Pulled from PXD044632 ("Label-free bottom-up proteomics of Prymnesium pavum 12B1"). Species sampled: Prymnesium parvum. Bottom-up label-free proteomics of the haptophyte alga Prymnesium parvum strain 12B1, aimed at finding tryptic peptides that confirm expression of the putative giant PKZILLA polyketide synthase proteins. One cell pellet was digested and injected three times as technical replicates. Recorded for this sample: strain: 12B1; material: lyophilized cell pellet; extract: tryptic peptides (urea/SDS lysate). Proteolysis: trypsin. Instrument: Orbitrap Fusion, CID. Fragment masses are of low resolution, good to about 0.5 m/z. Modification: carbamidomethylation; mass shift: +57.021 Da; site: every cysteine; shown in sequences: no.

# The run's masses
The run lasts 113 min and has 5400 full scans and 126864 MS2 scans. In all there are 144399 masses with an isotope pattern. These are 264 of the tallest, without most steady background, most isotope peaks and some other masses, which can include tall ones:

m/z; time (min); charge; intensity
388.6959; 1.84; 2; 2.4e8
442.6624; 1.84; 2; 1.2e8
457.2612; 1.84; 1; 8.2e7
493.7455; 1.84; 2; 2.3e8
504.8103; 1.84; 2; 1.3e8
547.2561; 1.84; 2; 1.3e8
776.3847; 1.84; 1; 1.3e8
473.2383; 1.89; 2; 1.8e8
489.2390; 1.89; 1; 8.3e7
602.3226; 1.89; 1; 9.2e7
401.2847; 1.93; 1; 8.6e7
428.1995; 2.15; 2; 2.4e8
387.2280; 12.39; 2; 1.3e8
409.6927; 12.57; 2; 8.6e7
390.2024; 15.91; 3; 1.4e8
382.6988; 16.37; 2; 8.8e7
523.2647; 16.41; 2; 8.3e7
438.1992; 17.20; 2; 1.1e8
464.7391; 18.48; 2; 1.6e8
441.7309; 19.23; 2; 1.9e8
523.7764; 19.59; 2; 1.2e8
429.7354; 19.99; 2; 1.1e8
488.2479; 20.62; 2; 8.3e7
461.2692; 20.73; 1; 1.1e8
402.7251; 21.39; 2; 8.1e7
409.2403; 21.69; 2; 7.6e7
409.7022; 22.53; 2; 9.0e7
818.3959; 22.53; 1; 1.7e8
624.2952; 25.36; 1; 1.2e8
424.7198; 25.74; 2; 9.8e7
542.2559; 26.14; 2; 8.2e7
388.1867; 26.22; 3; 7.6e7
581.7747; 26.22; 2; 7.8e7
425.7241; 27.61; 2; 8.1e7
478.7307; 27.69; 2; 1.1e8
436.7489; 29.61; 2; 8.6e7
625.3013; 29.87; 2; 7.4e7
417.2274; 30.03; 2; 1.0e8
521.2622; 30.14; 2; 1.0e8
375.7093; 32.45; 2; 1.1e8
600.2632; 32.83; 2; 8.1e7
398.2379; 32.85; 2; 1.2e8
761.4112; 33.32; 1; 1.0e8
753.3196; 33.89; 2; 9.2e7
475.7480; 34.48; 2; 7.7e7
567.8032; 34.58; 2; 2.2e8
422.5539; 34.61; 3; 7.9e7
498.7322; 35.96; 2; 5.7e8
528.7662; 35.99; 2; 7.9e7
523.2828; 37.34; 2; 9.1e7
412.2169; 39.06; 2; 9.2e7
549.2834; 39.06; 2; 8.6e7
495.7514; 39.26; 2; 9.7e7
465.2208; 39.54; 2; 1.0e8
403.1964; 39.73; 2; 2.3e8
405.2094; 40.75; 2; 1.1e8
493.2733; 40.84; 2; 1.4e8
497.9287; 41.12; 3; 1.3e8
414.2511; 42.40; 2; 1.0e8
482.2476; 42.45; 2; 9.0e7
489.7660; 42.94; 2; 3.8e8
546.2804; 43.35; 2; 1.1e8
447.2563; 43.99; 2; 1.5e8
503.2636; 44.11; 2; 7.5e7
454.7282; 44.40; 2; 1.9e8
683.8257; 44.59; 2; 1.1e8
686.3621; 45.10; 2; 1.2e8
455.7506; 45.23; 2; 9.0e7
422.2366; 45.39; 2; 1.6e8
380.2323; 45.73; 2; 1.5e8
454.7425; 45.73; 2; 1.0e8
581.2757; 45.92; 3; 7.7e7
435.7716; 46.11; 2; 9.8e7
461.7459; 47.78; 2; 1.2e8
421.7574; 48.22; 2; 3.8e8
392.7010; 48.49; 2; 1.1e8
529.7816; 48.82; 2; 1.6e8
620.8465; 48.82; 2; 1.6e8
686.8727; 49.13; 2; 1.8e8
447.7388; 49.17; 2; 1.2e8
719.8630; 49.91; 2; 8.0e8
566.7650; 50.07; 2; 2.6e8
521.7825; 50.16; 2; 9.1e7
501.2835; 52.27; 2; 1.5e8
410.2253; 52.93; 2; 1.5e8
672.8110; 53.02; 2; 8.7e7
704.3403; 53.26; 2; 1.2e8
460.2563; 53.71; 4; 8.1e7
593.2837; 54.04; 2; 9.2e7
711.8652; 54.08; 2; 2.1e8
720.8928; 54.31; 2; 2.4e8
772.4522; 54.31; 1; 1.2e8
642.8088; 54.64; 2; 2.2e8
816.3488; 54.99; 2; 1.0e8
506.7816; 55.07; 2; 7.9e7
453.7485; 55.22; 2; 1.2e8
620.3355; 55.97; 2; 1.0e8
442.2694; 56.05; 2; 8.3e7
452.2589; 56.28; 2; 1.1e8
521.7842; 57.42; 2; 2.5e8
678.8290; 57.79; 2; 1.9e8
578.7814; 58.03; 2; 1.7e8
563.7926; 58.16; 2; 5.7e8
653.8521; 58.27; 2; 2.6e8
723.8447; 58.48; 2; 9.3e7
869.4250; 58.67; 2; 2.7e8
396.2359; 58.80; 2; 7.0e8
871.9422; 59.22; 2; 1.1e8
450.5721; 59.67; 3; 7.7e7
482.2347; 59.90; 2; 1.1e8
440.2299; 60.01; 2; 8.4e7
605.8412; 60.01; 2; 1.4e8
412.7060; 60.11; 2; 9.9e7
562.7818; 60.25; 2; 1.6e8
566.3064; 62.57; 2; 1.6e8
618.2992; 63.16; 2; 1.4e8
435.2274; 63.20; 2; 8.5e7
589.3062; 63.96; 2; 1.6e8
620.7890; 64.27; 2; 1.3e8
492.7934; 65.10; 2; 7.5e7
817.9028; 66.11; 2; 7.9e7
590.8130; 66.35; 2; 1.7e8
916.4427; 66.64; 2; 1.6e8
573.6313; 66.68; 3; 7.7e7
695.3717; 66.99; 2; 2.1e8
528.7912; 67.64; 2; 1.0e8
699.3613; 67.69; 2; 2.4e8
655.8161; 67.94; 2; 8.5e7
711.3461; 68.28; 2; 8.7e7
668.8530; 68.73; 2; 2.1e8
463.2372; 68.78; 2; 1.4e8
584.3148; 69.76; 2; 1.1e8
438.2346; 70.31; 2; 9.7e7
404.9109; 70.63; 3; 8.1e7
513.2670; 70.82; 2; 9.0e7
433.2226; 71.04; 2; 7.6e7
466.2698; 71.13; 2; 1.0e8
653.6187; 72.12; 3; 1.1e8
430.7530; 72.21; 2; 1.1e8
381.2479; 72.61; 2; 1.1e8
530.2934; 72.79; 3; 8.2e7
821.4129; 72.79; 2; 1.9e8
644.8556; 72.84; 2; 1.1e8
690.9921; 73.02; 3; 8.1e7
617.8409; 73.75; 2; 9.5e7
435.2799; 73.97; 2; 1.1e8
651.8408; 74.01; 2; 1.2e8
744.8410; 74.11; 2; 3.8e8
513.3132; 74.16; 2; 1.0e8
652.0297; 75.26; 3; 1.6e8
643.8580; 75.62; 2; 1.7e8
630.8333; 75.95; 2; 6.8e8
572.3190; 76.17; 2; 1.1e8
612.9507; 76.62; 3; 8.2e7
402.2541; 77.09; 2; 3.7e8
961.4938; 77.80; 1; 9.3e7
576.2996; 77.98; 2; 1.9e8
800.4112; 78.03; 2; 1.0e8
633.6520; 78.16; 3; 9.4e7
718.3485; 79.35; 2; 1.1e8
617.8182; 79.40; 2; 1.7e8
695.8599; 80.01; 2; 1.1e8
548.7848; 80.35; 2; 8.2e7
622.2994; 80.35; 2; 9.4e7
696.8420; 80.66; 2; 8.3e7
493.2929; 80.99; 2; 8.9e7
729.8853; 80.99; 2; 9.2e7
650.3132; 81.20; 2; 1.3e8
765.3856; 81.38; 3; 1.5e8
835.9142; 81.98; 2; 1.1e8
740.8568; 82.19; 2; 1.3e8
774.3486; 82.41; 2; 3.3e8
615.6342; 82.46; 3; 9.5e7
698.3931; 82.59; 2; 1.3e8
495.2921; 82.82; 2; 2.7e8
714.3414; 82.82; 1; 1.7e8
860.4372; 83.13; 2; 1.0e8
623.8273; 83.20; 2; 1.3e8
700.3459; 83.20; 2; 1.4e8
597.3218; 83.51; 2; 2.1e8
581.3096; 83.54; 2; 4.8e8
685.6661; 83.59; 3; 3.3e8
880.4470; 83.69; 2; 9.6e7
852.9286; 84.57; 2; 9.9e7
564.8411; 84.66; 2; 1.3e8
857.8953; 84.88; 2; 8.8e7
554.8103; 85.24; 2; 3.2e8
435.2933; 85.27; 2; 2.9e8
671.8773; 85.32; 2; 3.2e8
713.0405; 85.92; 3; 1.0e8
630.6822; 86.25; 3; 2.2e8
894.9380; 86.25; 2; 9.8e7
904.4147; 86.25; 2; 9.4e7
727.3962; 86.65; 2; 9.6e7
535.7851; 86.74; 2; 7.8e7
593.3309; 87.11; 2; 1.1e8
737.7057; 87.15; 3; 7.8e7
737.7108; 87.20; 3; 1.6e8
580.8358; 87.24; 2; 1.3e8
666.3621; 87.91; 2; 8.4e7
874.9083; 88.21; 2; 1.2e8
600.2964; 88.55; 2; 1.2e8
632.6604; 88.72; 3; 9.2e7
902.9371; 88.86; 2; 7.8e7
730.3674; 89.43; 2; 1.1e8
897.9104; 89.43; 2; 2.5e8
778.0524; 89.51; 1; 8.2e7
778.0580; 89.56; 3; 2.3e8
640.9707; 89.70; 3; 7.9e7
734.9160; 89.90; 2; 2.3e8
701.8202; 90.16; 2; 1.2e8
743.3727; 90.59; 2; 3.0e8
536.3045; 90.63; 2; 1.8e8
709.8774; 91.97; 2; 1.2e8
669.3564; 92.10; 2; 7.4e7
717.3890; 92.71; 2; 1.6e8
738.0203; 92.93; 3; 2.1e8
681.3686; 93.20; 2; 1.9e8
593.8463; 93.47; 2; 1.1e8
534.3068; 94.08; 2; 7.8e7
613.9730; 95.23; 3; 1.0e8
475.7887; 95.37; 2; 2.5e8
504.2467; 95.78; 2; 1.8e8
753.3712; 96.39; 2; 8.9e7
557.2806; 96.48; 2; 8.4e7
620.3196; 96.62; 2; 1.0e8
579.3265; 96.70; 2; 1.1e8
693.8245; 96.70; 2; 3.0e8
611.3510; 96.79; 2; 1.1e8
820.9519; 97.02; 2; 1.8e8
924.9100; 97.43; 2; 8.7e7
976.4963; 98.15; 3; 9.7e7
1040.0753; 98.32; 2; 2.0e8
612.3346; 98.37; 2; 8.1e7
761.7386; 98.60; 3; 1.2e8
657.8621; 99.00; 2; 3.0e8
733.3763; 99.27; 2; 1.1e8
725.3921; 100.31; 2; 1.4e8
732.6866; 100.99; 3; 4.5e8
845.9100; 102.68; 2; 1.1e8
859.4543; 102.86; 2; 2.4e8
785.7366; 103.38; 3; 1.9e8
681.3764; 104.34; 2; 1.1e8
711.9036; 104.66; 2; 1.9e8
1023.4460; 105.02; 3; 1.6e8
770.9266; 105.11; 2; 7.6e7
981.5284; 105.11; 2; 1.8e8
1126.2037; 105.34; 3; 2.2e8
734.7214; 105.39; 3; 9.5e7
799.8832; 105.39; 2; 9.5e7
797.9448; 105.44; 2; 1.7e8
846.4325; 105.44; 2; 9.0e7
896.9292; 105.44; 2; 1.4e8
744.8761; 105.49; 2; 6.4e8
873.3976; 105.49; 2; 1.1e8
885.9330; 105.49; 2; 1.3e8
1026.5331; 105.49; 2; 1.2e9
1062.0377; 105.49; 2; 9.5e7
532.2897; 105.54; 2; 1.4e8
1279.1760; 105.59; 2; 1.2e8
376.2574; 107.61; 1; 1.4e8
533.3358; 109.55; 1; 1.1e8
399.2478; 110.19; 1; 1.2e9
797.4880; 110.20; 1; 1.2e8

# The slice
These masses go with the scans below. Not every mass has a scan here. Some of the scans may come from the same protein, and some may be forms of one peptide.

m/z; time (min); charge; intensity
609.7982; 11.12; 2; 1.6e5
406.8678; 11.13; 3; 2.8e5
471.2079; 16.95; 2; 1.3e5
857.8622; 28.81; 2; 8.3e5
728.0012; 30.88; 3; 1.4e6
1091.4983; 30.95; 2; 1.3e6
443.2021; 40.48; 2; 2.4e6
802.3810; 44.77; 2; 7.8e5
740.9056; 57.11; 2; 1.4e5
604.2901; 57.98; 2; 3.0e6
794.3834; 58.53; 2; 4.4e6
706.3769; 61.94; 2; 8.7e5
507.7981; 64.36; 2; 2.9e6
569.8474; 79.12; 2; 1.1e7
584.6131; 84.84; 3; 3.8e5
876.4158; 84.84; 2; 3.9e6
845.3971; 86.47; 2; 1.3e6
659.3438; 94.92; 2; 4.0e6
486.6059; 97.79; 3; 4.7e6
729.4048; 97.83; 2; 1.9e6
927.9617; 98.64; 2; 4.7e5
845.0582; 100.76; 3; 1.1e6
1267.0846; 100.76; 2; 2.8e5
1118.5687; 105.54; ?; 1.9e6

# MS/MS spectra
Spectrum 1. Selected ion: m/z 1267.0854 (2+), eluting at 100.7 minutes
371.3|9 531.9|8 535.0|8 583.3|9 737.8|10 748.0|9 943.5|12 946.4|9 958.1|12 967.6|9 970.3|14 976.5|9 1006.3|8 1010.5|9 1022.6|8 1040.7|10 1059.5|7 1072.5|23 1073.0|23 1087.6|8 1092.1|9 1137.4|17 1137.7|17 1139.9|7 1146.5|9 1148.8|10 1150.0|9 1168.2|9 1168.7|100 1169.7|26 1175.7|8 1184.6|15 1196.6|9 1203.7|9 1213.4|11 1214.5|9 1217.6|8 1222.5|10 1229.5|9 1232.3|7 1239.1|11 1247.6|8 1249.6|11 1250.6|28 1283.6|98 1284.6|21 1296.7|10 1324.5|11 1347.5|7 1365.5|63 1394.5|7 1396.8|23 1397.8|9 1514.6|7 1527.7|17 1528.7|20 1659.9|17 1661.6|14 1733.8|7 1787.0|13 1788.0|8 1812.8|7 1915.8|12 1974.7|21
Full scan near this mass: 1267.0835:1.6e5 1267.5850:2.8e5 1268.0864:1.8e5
First choice: SSSQPMEQMMIDPQAAELGAGGGLK (very likely)
Peak assignments:
y13	1168.7
y14	1283.6
b12	1365.5
b11	1250.6
y13 iso1	1169.7
y21^2	1072.5
y15	1396.8
y14 iso1	1284.6
b18	1974.7
y16 iso1	1528.7
y16	1527.7
b10	1137.4
b15	1661.6
y18	1787.0
y19	1915.8
y11	943.5
a11	1222.5
y15 iso1	1397.8
b9	1006.3
y18 iso1	1788.0
b11-H2O	1232.3
b12-H2O	1347.5

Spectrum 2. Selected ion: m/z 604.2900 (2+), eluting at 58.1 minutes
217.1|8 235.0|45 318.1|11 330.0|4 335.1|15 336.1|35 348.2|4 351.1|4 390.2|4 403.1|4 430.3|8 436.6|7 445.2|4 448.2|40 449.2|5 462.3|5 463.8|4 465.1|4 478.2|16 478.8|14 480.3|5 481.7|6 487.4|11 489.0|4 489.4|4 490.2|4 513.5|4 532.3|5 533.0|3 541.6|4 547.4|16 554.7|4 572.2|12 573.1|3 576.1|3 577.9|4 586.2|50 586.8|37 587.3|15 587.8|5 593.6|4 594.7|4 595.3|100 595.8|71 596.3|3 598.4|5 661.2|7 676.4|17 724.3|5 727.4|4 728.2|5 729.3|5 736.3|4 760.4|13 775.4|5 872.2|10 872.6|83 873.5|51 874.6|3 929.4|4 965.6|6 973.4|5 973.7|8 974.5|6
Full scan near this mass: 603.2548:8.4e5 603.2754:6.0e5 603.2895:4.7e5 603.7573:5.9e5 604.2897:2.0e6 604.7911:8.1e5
First choice: M[+15.9949]STPVEVLCR (near certain)
Peak assignments:
parent-H2O^2	595.3
y7	872.6
b2	235.0
y3	448.2
b3	336.1
y5	676.4
y8-H2O^2	478.2
y4	547.4
y2	335.1
b7	760.4
y8^2	487.4
b3-H2O or y2-NH3	318.1
b2-H2O	217.1
y8	973.7
y3-H2O	430.3
b6	661.2
b5	532.3
y6	775.4
y3 iso1	449.2

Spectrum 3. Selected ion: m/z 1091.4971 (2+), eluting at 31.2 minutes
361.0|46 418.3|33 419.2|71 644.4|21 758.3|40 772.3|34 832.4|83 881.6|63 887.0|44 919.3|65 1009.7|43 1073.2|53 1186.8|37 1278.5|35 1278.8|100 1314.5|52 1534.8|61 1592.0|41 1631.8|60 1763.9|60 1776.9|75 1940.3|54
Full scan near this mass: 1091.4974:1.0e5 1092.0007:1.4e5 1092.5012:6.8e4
First choice: NQYGQGQQSANSSSTPKPTTT (very likely)
Peak assignments:
y13	1278.8
y8	832.4
y18	1776.9
y4	419.2
y9	919.3
y15	1534.8
b17	1763.9
y16	1592.0
b7-H2O	758.3
y6	644.4

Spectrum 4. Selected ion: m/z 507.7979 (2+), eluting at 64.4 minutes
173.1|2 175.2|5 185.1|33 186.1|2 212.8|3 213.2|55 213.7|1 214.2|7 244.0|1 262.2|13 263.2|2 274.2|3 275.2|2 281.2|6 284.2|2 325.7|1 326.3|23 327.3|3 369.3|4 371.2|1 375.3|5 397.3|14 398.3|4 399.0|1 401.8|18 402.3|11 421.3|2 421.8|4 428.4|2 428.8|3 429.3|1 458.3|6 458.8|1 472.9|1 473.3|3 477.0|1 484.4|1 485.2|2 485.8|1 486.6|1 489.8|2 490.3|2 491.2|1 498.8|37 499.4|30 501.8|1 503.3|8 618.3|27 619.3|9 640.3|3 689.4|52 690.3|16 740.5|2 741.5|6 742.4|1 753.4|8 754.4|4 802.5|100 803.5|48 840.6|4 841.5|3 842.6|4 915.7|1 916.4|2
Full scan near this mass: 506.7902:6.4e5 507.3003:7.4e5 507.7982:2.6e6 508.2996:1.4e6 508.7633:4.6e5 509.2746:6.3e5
First choice: VLLADQLSR (near certain)
Peak assignments:
y7	802.5
b2	213.2
y6	689.4
y7 iso1	803.5
parent-H2O^2	498.8
a2	185.1
y5	618.3
b3	326.3
y7^2	401.8
y6 iso1	690.3
b4	397.3
y2	262.2
y5 iso1	619.3
b7	753.4
y4	503.3
y8^2	458.3
y3	375.3
y1	175.2
a4	369.3
b4 iso1	398.3
b7 iso1	754.4
b8	840.6
b6	640.3
y4-H2O	485.2

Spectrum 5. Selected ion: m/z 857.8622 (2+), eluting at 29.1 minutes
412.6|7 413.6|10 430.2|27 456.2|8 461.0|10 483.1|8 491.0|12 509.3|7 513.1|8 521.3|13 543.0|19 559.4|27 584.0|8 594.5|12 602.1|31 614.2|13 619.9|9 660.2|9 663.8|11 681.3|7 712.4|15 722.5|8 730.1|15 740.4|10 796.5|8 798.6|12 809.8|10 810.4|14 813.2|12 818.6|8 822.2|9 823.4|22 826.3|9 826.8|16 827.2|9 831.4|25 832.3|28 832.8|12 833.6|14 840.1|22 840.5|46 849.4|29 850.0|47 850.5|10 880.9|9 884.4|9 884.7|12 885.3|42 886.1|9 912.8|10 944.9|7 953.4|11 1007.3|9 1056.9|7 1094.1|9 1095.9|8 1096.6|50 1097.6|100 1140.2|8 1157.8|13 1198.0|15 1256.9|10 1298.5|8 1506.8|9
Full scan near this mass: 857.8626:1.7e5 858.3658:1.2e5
First choice: unidentified

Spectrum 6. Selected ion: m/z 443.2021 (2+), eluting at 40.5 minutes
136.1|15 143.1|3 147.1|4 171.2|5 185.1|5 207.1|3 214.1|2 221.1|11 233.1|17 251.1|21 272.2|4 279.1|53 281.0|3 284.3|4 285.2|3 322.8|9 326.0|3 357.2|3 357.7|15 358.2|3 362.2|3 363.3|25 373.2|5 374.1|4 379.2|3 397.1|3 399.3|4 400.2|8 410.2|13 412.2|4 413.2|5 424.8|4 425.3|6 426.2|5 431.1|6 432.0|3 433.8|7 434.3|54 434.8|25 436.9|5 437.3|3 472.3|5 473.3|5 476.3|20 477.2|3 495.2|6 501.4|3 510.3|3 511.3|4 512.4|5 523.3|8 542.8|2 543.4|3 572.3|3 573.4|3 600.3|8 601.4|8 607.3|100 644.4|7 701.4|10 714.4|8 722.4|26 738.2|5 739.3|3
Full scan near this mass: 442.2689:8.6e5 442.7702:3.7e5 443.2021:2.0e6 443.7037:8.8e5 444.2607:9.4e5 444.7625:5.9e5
First choice: YDMISEK (near certain)
Peak assignments:
y5	607.3
parent-H2O^2	434.3
b2	279.1
y6	722.4
y3	363.3
a2	251.1
y4	476.3
b3	410.2
b4	523.3
y1	147.1
b6	739.3
y4 iso1	477.2

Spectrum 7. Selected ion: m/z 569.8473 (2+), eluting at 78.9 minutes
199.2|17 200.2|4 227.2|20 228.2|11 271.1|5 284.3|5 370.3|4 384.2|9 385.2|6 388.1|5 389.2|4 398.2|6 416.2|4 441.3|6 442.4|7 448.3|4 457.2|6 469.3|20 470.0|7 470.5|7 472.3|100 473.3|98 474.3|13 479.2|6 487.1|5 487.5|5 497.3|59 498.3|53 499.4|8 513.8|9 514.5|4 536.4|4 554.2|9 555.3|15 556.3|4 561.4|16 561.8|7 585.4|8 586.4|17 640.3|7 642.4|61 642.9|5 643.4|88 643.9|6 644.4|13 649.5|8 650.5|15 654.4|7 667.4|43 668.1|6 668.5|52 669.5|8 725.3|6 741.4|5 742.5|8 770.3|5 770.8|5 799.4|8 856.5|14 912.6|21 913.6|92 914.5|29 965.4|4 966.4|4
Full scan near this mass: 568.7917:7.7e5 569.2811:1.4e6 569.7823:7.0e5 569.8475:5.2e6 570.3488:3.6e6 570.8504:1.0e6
First choice: ILGGGVGIPTVR (near certain)
Peak assignments:
y4	472.3
y6	642.4
b6	497.3
b8	667.4
y10	912.6
a6	469.3
b2	227.2
a2	199.2
b7	554.2
y5	585.4
b8-H2O	649.5
b6-H2O	479.2
b5	398.2
b3	284.3
y7	741.4
a5	370.3

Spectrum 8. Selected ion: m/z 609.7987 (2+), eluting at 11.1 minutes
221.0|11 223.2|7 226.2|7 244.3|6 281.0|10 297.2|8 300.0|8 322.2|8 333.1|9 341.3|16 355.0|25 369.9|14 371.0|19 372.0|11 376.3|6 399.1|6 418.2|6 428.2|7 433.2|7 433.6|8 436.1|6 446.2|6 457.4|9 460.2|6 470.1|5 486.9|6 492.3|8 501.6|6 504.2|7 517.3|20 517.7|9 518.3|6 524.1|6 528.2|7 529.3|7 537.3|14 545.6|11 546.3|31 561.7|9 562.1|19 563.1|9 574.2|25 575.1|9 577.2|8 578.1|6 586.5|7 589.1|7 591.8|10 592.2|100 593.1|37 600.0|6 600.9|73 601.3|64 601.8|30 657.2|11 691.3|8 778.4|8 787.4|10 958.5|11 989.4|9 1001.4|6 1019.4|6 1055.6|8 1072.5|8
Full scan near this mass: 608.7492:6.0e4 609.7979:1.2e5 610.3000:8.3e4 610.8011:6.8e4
First choice: ERLEEENTAK (near certain)
Peak assignments:
parent-H2O^2	600.9
y5	562.1
y9^2	545.6
b5	657.2
y5 iso1	563.1
b9	1072.5
b9-NH3	1055.6
y6	691.3
b4	528.2
y4	433.2
b8	1001.4
b3	399.1

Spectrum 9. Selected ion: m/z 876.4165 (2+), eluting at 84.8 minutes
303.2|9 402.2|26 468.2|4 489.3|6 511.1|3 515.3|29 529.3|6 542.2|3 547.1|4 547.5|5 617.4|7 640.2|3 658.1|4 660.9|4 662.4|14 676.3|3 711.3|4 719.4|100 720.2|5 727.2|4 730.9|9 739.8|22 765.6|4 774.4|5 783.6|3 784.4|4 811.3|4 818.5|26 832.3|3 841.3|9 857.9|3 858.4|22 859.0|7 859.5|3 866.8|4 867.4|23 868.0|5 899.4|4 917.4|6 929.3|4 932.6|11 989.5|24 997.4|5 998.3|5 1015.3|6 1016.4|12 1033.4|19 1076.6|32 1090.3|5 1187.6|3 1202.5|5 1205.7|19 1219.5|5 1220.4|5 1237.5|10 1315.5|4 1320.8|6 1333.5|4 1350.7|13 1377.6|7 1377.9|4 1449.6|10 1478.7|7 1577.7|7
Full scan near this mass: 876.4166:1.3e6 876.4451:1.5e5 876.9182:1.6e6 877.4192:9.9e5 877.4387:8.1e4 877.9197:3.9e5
First choice: WSTGDESGNVGFIVQR (near certain)
Peak assignments:
y6	719.4
y10	1076.6
y4	515.3
y7	818.5
y3	402.2
y9	989.5
parent-H2O^2	867.4
y14^2	739.8
b10	1033.4
y11	1205.7
y5	662.4
b13	1350.7
b10-NH3	1016.4
y8	932.6
b12	1237.5
b14	1449.6
y14-H2O^2	730.9
y2	303.2
y14	1478.7
b15	1577.7
y13	1377.6
b10-H2O	1015.3
b5-H2O	529.3
b9-NH3	917.4
y12	1320.8
b12-NH3	1220.4
b11	1090.3
y15-H2O^2	774.4
b12-H2O	1219.5
b6-H2O	658.1
b5	547.1
y12^2	660.9
b13-NH3	1333.5
b6	676.3
y11-H2O	1187.6
y15^2	783.6

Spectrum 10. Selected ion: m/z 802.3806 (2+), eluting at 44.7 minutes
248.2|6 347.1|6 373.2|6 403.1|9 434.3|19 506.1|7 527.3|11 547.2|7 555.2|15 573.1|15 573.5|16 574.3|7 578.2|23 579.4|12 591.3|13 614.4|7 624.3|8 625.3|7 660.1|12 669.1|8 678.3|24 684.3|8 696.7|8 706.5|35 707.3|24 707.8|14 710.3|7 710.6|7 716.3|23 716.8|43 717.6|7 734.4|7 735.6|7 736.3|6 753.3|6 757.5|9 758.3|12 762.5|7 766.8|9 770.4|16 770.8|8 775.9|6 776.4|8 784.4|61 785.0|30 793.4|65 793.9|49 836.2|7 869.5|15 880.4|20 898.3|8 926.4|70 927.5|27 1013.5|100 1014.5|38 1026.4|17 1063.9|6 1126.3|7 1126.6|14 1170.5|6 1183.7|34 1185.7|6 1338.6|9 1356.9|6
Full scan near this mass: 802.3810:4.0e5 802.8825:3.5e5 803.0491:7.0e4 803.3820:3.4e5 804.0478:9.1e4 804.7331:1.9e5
First choice: ATTM[+15.9949]GLSGYQGSSVTK (near certain)
Peak assignments:
y10	1013.5
y9	926.4
parent-H2O^2	793.4
y14^2	716.8
y10 iso1	1014.5
y7	706.5
y12	1183.7
y9 iso1	927.5
b7	678.3
y6	578.2
b9-H2O	880.4
y4	434.3
b10	1026.4
y8	869.5
y11	1126.6
b6	591.3
b4-H2O	403.1
y15^2	766.8
b14-H2O	1338.6
y3	347.1
y2	248.2
b12	1170.5

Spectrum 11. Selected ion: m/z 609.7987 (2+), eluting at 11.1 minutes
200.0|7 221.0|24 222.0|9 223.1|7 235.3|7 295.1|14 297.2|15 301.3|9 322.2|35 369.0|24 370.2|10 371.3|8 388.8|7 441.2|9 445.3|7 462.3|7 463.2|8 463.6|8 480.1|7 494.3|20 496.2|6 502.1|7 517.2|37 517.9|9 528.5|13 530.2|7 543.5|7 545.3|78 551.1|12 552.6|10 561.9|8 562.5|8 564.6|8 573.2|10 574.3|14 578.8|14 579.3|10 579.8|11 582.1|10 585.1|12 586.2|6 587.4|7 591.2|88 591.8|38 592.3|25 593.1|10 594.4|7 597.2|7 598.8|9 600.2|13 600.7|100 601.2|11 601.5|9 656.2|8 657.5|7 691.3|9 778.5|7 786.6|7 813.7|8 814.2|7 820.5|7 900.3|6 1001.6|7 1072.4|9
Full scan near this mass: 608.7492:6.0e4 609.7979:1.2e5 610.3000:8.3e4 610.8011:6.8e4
The same precursor as scan 8 and at about the same time. Recurring here: scan 8's b8, b9, y6 and y9^2.
First choice: ERLEEENTAK (near certain)
Peak assignments:
parent-H2O^2	600.7
y9^2	545.3
y3-H2O	301.3
y6	691.3
b9	1072.4
y7	820.5
b8	1001.6
y2-H2O	200.0
b7	900.3

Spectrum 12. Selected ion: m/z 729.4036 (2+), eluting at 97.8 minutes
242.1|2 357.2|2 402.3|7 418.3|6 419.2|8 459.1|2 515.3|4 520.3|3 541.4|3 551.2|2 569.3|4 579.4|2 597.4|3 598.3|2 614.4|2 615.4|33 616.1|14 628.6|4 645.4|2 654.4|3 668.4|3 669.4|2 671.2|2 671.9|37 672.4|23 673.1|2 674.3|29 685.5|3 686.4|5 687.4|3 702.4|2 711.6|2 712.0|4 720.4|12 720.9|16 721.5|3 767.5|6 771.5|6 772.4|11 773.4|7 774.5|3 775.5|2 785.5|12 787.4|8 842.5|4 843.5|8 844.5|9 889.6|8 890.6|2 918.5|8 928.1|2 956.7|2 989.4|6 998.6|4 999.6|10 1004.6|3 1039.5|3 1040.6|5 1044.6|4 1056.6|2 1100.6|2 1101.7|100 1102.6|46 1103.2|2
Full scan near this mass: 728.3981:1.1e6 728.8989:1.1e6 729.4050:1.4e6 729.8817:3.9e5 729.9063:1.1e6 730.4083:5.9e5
First choice: DIKPDNFLIGLGR (near certain)
Peak assignments:
y10	1101.7
y10 iso1	1102.6
y12^2	671.9
y11^2	615.4
parent-H2O^2	720.4
y8	889.6
y4	402.3
y5	515.3
b5	569.3
y6	628.6
a5	541.4
y9	1004.6
b9-NH3	1039.5
b9	1056.6
y8 iso1	890.6
b3	357.2

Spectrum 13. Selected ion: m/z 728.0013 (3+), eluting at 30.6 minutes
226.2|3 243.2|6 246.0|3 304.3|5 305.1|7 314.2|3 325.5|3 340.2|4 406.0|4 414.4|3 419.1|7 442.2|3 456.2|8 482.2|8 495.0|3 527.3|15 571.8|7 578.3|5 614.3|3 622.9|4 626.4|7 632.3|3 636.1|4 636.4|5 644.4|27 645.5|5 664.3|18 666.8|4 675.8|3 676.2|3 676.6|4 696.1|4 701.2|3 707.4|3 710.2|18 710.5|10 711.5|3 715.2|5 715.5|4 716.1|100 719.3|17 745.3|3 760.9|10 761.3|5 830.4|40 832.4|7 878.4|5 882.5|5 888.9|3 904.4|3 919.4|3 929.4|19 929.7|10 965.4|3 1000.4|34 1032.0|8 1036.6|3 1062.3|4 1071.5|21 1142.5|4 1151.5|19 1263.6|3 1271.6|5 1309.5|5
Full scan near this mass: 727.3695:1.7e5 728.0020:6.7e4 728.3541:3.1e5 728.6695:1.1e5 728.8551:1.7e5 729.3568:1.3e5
The same neutral mass as scan 3, at another charge. Recurring here: scan 3's y4, y6, y8 and y9.
First choice: NQYGQGQQSANSSSTPKPTTT (very likely)
Peak assignments:
y6	644.4
b14-H2O^2	710.2
b14^2	719.3
b15-H2O^2	760.9
b20^2	1032.0
y8	832.4
y6-H2O	626.4
y4	419.1
b2	243.2
b17^2	882.5
y6 iso1	645.5
b10	1062.3
y7	745.3
b8	904.4
b12^2	632.3
b13^2	675.8
y18^2	888.9
b12	1263.6
y9	919.4

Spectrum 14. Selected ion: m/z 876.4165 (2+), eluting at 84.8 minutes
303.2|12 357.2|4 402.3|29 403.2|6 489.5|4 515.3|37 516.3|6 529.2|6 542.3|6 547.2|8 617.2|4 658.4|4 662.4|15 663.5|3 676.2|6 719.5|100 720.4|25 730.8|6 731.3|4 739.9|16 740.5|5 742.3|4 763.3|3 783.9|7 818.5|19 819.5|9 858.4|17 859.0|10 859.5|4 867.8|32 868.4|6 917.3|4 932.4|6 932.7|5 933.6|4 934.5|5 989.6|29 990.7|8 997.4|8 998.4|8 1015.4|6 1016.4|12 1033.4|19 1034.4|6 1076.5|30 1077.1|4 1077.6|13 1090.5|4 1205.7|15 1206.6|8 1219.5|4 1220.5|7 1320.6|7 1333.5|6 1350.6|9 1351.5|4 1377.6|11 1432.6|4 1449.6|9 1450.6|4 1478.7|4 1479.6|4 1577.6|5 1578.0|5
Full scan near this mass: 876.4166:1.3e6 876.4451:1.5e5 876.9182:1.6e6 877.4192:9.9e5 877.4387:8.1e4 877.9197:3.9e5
Same precursor as scan 9 and at about the same time. Recurring here: that scan's y8, y9, y10, y11, y12, y13, y14 and y14^2.
First choice: WSTGDESGNVGFIVQR (near certain)
Peak assignments:
y6	719.5
y4	515.3
parent-H2O^2	867.8
y10	1076.5
y3	402.3
y9	989.6
y6 iso1	720.4
y7	818.5
b10	1033.4
y14^2	739.9
y5	662.4
y11	1205.7
y2	303.2
b10-NH3	1016.4
y13	1377.6
b13	1350.6
y7 iso1	819.5
b14	1449.6
b5	547.2
y9 iso1	990.7
y11 iso1	1206.6
b12-NH3	1220.5
y12	1320.6
b10 iso1	1034.4
b10-H2O	1015.4
b5-H2O	529.2
b13-NH3	1333.5
y8	932.4
y4 iso1	516.3
y3 iso1	403.2
b6	676.2
b9	934.5
b3-H2O	357.2
y14 iso1	1479.6
b13 iso1	1351.5
b14 iso1	1450.6
y14	1478.7
b14-NH3	1432.6
b6-H2O	658.4
b9-NH3	917.3
b11	1090.5
b12-H2O	1219.5
y5 iso1	663.5
b7	763.3

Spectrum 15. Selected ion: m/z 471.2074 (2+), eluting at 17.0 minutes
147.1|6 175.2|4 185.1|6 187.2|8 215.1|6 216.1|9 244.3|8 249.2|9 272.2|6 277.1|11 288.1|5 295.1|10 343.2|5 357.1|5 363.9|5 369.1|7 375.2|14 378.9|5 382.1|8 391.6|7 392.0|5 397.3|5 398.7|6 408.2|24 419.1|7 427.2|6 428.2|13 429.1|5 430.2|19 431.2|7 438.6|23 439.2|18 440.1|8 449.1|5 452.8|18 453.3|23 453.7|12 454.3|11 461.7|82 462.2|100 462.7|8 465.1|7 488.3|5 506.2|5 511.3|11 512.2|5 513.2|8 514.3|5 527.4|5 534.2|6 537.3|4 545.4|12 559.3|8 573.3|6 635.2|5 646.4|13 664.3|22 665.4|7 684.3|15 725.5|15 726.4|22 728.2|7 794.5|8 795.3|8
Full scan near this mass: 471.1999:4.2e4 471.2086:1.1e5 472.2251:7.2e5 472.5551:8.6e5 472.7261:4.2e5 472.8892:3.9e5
First choice: no reliable match

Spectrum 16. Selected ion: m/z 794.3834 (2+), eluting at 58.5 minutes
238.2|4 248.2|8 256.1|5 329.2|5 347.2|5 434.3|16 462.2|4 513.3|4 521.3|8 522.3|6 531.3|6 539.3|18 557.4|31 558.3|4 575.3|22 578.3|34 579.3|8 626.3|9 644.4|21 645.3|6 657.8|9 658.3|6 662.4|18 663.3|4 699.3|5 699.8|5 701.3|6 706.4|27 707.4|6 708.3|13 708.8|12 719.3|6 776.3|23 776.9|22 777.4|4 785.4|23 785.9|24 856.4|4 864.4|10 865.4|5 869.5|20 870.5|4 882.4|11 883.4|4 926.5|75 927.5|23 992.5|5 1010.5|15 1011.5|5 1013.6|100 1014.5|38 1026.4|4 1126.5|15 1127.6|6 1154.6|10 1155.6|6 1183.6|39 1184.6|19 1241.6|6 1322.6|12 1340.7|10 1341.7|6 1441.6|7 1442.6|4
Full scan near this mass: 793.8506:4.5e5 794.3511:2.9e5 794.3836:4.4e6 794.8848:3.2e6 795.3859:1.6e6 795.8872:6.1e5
Compared with scan 10, this peptide measures about 15.99 Da lighter. Recurring here: scan 10's y4, y6, y7, y8, y9, y10, y11 and y12. Shifted by that mass, divided by the ion's charge: that scan's b6 to 575.3, b7 to 662.4, b10 to 1010.5, b12 to 1154.6, y14^2 to 708.3.
First choice: ATTMGLSGYQGSSVTK (near certain)
Peak assignments:
y10	1013.6
y9	926.5
y12	1183.6
y10 iso1	1014.5
y6	578.3
b6-H2O	557.4
y7	706.4
parent-H2O^2	785.4
y9 iso1	927.5
b6	575.3
b7-H2O	644.4
y8	869.5
y12 iso1	1184.6
b7	662.4
y4	434.3
y11	1126.5
b10	1010.5
y14^2	708.3
b14-H2O	1322.6
b9	882.4
b9-H2O	864.4
b12	1154.6
b14	1340.7
y13^2	657.8
y5	521.3
y2	248.2
y6 iso1	579.3
b15	1441.6
b12 iso1	1155.6
b13	1241.6
y11 iso1	1127.6
y7 iso1	707.4
b8-H2O	701.3
b14 iso1	1341.7
b8	719.3
b10 iso1	1011.5
b3-H2O	256.1
b9-H2O iso1	865.4
y3-H2O	329.2
y3	347.2
b10-H2O	992.5
b9 iso1	883.4
b15 iso1	1442.6
y8 iso1	870.5
b5	462.2
b7 iso1	663.3

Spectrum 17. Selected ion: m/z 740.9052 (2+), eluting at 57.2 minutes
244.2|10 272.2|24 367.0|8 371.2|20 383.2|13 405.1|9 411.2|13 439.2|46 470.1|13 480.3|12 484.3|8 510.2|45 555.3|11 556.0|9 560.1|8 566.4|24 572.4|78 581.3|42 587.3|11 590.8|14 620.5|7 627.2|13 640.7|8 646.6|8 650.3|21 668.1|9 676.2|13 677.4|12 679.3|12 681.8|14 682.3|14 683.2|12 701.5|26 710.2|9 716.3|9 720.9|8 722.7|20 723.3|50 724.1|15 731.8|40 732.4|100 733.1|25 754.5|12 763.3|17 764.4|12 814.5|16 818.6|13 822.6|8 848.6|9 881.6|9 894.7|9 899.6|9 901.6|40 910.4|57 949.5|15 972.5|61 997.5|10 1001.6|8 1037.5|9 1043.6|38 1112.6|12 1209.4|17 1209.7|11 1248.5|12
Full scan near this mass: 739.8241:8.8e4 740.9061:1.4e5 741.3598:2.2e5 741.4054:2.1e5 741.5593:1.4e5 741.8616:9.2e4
First choice: VPTAETQQAALVPR (very likely)
Peak assignments:
b6-H2O	581.3
parent-H2O^2	731.8
y2	272.2
y3	371.2
y10	1112.6
b5-H2O	480.3
y7	754.5
b12	1209.7
y5	555.3
b10	997.5
y4	484.3

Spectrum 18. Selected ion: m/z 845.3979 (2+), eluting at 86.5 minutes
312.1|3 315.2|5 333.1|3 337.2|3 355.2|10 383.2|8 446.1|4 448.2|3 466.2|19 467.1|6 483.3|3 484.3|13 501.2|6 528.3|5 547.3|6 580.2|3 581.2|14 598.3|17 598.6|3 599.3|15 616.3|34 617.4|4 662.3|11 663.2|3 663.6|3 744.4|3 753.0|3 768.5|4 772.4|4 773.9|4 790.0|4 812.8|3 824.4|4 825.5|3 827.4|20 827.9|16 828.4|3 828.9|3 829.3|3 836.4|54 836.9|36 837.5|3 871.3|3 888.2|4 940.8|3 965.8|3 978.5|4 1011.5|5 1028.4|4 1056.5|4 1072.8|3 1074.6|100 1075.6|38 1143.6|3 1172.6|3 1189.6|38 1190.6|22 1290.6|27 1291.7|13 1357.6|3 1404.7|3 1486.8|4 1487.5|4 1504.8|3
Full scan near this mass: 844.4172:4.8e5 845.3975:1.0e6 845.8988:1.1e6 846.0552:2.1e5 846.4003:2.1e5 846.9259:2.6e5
First choice: QGTLTDPEWDTLEGK (near certain)
Peak assignments:
y9	1074.6
parent-H2O^2	836.4
y9 iso1	1075.6
y10	1189.6
b6	616.3
y11	1290.6
y10 iso1	1190.6
b6-H2O	598.3
b5-NH3	484.3
y11 iso1	1291.7
y6	662.3
b4-NH3	383.2
y5	547.3
b5	501.2
b9-NH3	1011.5
y3-H2O	315.2
y4	446.1
y9-H2O	1056.5
b6 iso1	617.4
b8-H2O	824.4
b9	1028.4
b10	1143.6
y6 iso1	663.2
y3	333.1
b12	1357.6
b5-H2O	483.3
y13	1504.8
y10-NH3	1172.6
y13^2	753.0

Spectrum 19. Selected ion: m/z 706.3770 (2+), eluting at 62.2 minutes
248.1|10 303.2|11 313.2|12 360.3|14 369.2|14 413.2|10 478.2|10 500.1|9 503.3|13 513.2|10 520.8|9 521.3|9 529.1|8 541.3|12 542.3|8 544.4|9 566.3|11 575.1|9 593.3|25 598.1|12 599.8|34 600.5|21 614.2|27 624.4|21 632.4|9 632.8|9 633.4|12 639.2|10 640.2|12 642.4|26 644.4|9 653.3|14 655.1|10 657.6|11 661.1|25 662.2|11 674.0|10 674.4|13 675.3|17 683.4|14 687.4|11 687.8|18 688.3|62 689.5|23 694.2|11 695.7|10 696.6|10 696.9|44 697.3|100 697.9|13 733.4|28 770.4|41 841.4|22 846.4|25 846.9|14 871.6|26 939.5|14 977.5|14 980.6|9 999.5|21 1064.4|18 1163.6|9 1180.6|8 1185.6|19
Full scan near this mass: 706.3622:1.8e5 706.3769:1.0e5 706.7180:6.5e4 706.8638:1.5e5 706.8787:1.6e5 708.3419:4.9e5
First choice: LIGEQTPEALQGR (near certain)
Peak assignments:
parent-H2O^2	697.3
y7	770.4
y8	871.6
b6	642.4
y11^2	593.3
y9	999.5
b6-H2O	624.4
y11	1185.6
b9	939.5
y3	360.3
b5	541.3
a5	513.2
b4	413.2
b11-NH3	1163.6
y5	544.4
b11	1180.6

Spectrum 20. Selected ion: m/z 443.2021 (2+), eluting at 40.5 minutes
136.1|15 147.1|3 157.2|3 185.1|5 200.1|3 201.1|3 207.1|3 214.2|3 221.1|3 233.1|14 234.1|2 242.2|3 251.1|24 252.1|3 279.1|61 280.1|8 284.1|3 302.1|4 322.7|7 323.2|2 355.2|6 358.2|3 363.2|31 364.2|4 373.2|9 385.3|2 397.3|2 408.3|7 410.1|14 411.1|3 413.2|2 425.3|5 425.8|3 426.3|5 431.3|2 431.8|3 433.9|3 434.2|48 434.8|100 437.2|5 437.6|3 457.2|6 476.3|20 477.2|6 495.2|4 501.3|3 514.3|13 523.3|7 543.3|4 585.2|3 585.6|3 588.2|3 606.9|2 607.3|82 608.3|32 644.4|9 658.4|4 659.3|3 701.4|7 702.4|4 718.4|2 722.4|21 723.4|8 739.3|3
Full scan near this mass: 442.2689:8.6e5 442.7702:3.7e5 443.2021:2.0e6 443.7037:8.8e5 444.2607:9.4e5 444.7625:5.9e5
The same precursor as scan 6 and at about the same time. Shared peaks include that scan's b3, b4, b6, y1, y3, y4, y5 and y6.
First choice: YDMISEK (very likely)
Peak assignments:
y5	607.3
b2	279.1
parent-H2O^2	434.2
y5 iso1	608.3
y3	363.2
a2	251.1
y6	722.4
y4	476.3
b3	410.1
y6 iso1	723.4
b4	523.3
y4 iso1	477.2
y3 iso1	364.2
b3 iso1	411.1
b6	739.3
y1	147.1

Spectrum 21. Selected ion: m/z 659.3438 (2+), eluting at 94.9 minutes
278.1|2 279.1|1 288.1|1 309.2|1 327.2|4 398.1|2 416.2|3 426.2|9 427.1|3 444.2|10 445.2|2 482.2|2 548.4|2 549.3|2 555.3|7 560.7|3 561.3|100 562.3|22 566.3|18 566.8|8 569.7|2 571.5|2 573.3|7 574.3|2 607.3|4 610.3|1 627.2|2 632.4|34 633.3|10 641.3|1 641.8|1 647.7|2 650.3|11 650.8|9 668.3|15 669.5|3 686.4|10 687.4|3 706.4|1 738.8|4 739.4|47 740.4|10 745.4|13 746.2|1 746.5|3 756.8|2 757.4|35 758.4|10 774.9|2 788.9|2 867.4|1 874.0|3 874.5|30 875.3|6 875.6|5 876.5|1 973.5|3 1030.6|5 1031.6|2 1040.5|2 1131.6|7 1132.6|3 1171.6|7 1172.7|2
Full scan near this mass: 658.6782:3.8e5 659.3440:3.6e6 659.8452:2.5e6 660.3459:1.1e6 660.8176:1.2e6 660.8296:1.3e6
First choice: SVTGVELAPWMK (near certain)
Peak assignments:
y4	561.3
b8-H2O	739.4
b8	757.4
y5	632.4
y7	874.5
y4 iso1	562.3
y10^2	566.3
b7-H2O	668.3
y6	745.4
parent-H2O^2	650.3
b8-H2O iso1	740.4
y5 iso1	633.3
b5	444.2
b7	686.4
b8 iso1	758.4
b5-H2O	426.2
y10	1131.6
b11	1171.6
b6	573.3
b6-H2O	555.3
y7 iso1	875.3
y9	1030.6
b4-H2O	327.2
a5	416.2
y8	973.5
b7 iso1	687.4
b7-H2O iso1	669.5
y10 iso1	1132.6
b5-H2O iso1	427.1
b10	1040.5
b11 iso1	1172.7
b6 iso1	574.3
y9 iso1	1031.6
b5 iso1	445.2
y2	278.1

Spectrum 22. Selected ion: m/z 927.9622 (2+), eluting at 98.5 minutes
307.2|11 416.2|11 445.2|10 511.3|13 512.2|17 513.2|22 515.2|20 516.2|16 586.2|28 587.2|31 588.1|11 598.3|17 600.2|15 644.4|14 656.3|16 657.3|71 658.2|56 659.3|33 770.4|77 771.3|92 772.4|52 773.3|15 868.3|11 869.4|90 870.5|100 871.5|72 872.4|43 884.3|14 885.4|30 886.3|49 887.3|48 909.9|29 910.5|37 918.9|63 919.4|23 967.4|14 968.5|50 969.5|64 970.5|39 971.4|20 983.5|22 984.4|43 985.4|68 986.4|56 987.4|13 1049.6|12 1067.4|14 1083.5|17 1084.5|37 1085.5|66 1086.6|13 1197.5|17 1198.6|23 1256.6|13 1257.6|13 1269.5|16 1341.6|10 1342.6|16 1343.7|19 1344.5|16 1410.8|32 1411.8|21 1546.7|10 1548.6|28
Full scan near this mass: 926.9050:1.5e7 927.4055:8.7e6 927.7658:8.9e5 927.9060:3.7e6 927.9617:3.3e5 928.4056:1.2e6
First choice: none found

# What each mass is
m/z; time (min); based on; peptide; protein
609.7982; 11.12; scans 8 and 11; ERLEEENTAK; Peptidyl-prolyl cis-trans isomerase (A0AB34JLM1)
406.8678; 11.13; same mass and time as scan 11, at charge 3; ERLEEENTAK; Peptidyl-prolyl cis-trans isomerase (A0AB34JLM1)
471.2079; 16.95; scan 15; unknown; -
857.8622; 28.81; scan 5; unknown; -
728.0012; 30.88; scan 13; NQYGQGQQSANSSSTPKPTTT; non-specific serine/threonine protein kinase (A0AB34ILM8)
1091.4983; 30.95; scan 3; NQYGQGQQSANSSSTPKPTTT; non-specific serine/threonine protein kinase (A0AB34ILM8)
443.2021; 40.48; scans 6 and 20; YDMISEK; non-specific serine/threonine protein kinase (A0AB34ILM8)
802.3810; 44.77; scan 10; ATTM[+15.9949]GLSGYQGSSVTK; Uncharacterized protein (A0AB34J277)
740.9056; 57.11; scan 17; VPTAETQQAALVPR; Bile salt export pump (A0AB34II86)
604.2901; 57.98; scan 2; M[+15.9949]STPVEVLCR; non-specific serine/threonine protein kinase (A0AB34ILM8)
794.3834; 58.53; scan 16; ATTMGLSGYQGSSVTK; Uncharacterized protein (A0AB34J277)
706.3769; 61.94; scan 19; LIGEQTPEALQGR; Palmitoyltransferase (A0AB34J732)
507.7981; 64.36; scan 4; VLLADQLSR; Uncharacterized protein (A0AB34JNH8)
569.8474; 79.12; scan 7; ILGGGVGIPTVR; non-specific serine/threonine protein kinase (A0AB34ILM8)
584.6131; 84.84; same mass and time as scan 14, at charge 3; WSTGDESGNVGFIVQR; Fibronectin type-III domain-containing protein (A0AB34JLW6)
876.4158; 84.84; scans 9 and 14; WSTGDESGNVGFIVQR; Fibronectin type-III domain-containing protein (A0AB34JLW6)
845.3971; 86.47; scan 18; QGTLTDPEWDTLEGK; Uncharacterized protein (A0AB34JNH8)
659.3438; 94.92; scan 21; SVTGVELAPWMK; Fibronectin type-III domain-containing protein (A0AB34JLW6)
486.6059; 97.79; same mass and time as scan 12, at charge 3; DIKPDNFLIGLGR; non-specific serine/threonine protein kinase (A0AB34ILM8)
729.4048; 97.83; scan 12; DIKPDNFLIGLGR; non-specific serine/threonine protein kinase (A0AB34ILM8)
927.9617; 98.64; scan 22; unknown; -
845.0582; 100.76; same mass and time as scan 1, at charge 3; SSSQPMEQMMIDPQAAELGAGGGLK; Fibronectin type-III domain-containing protein (A0AB34JLW6)
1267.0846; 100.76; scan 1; SSSQPMEQMMIDPQAAELGAGGGLK; Fibronectin type-III domain-containing protein (A0AB34JLW6)
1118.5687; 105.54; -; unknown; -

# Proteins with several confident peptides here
- Scans 1, 9, 14 and 21: 3 peptides of Fibronectin type-III domain-containing protein (AB1Y20_021569, A0AB34JLW6). These scans cover residues 80-91, 111-135 and 148-163 of its 274 residues.
- Scans 2, 3, 6, 7, 12, 13 and 20: 5 peptides of non-specific serine/threonine protein kinase (AB1Y20_011094, A0AB34ILM8). These scans cover residues 61-72, 131-143, 228-234, 236-245 and 297-317 of its 317 residues.
- Scans 4 and 18: 2 peptides of Uncharacterized protein (AB1Y20_018156, A0AB34JNH8). These scans cover residues 80-94 and 98-106 of its 248 residues.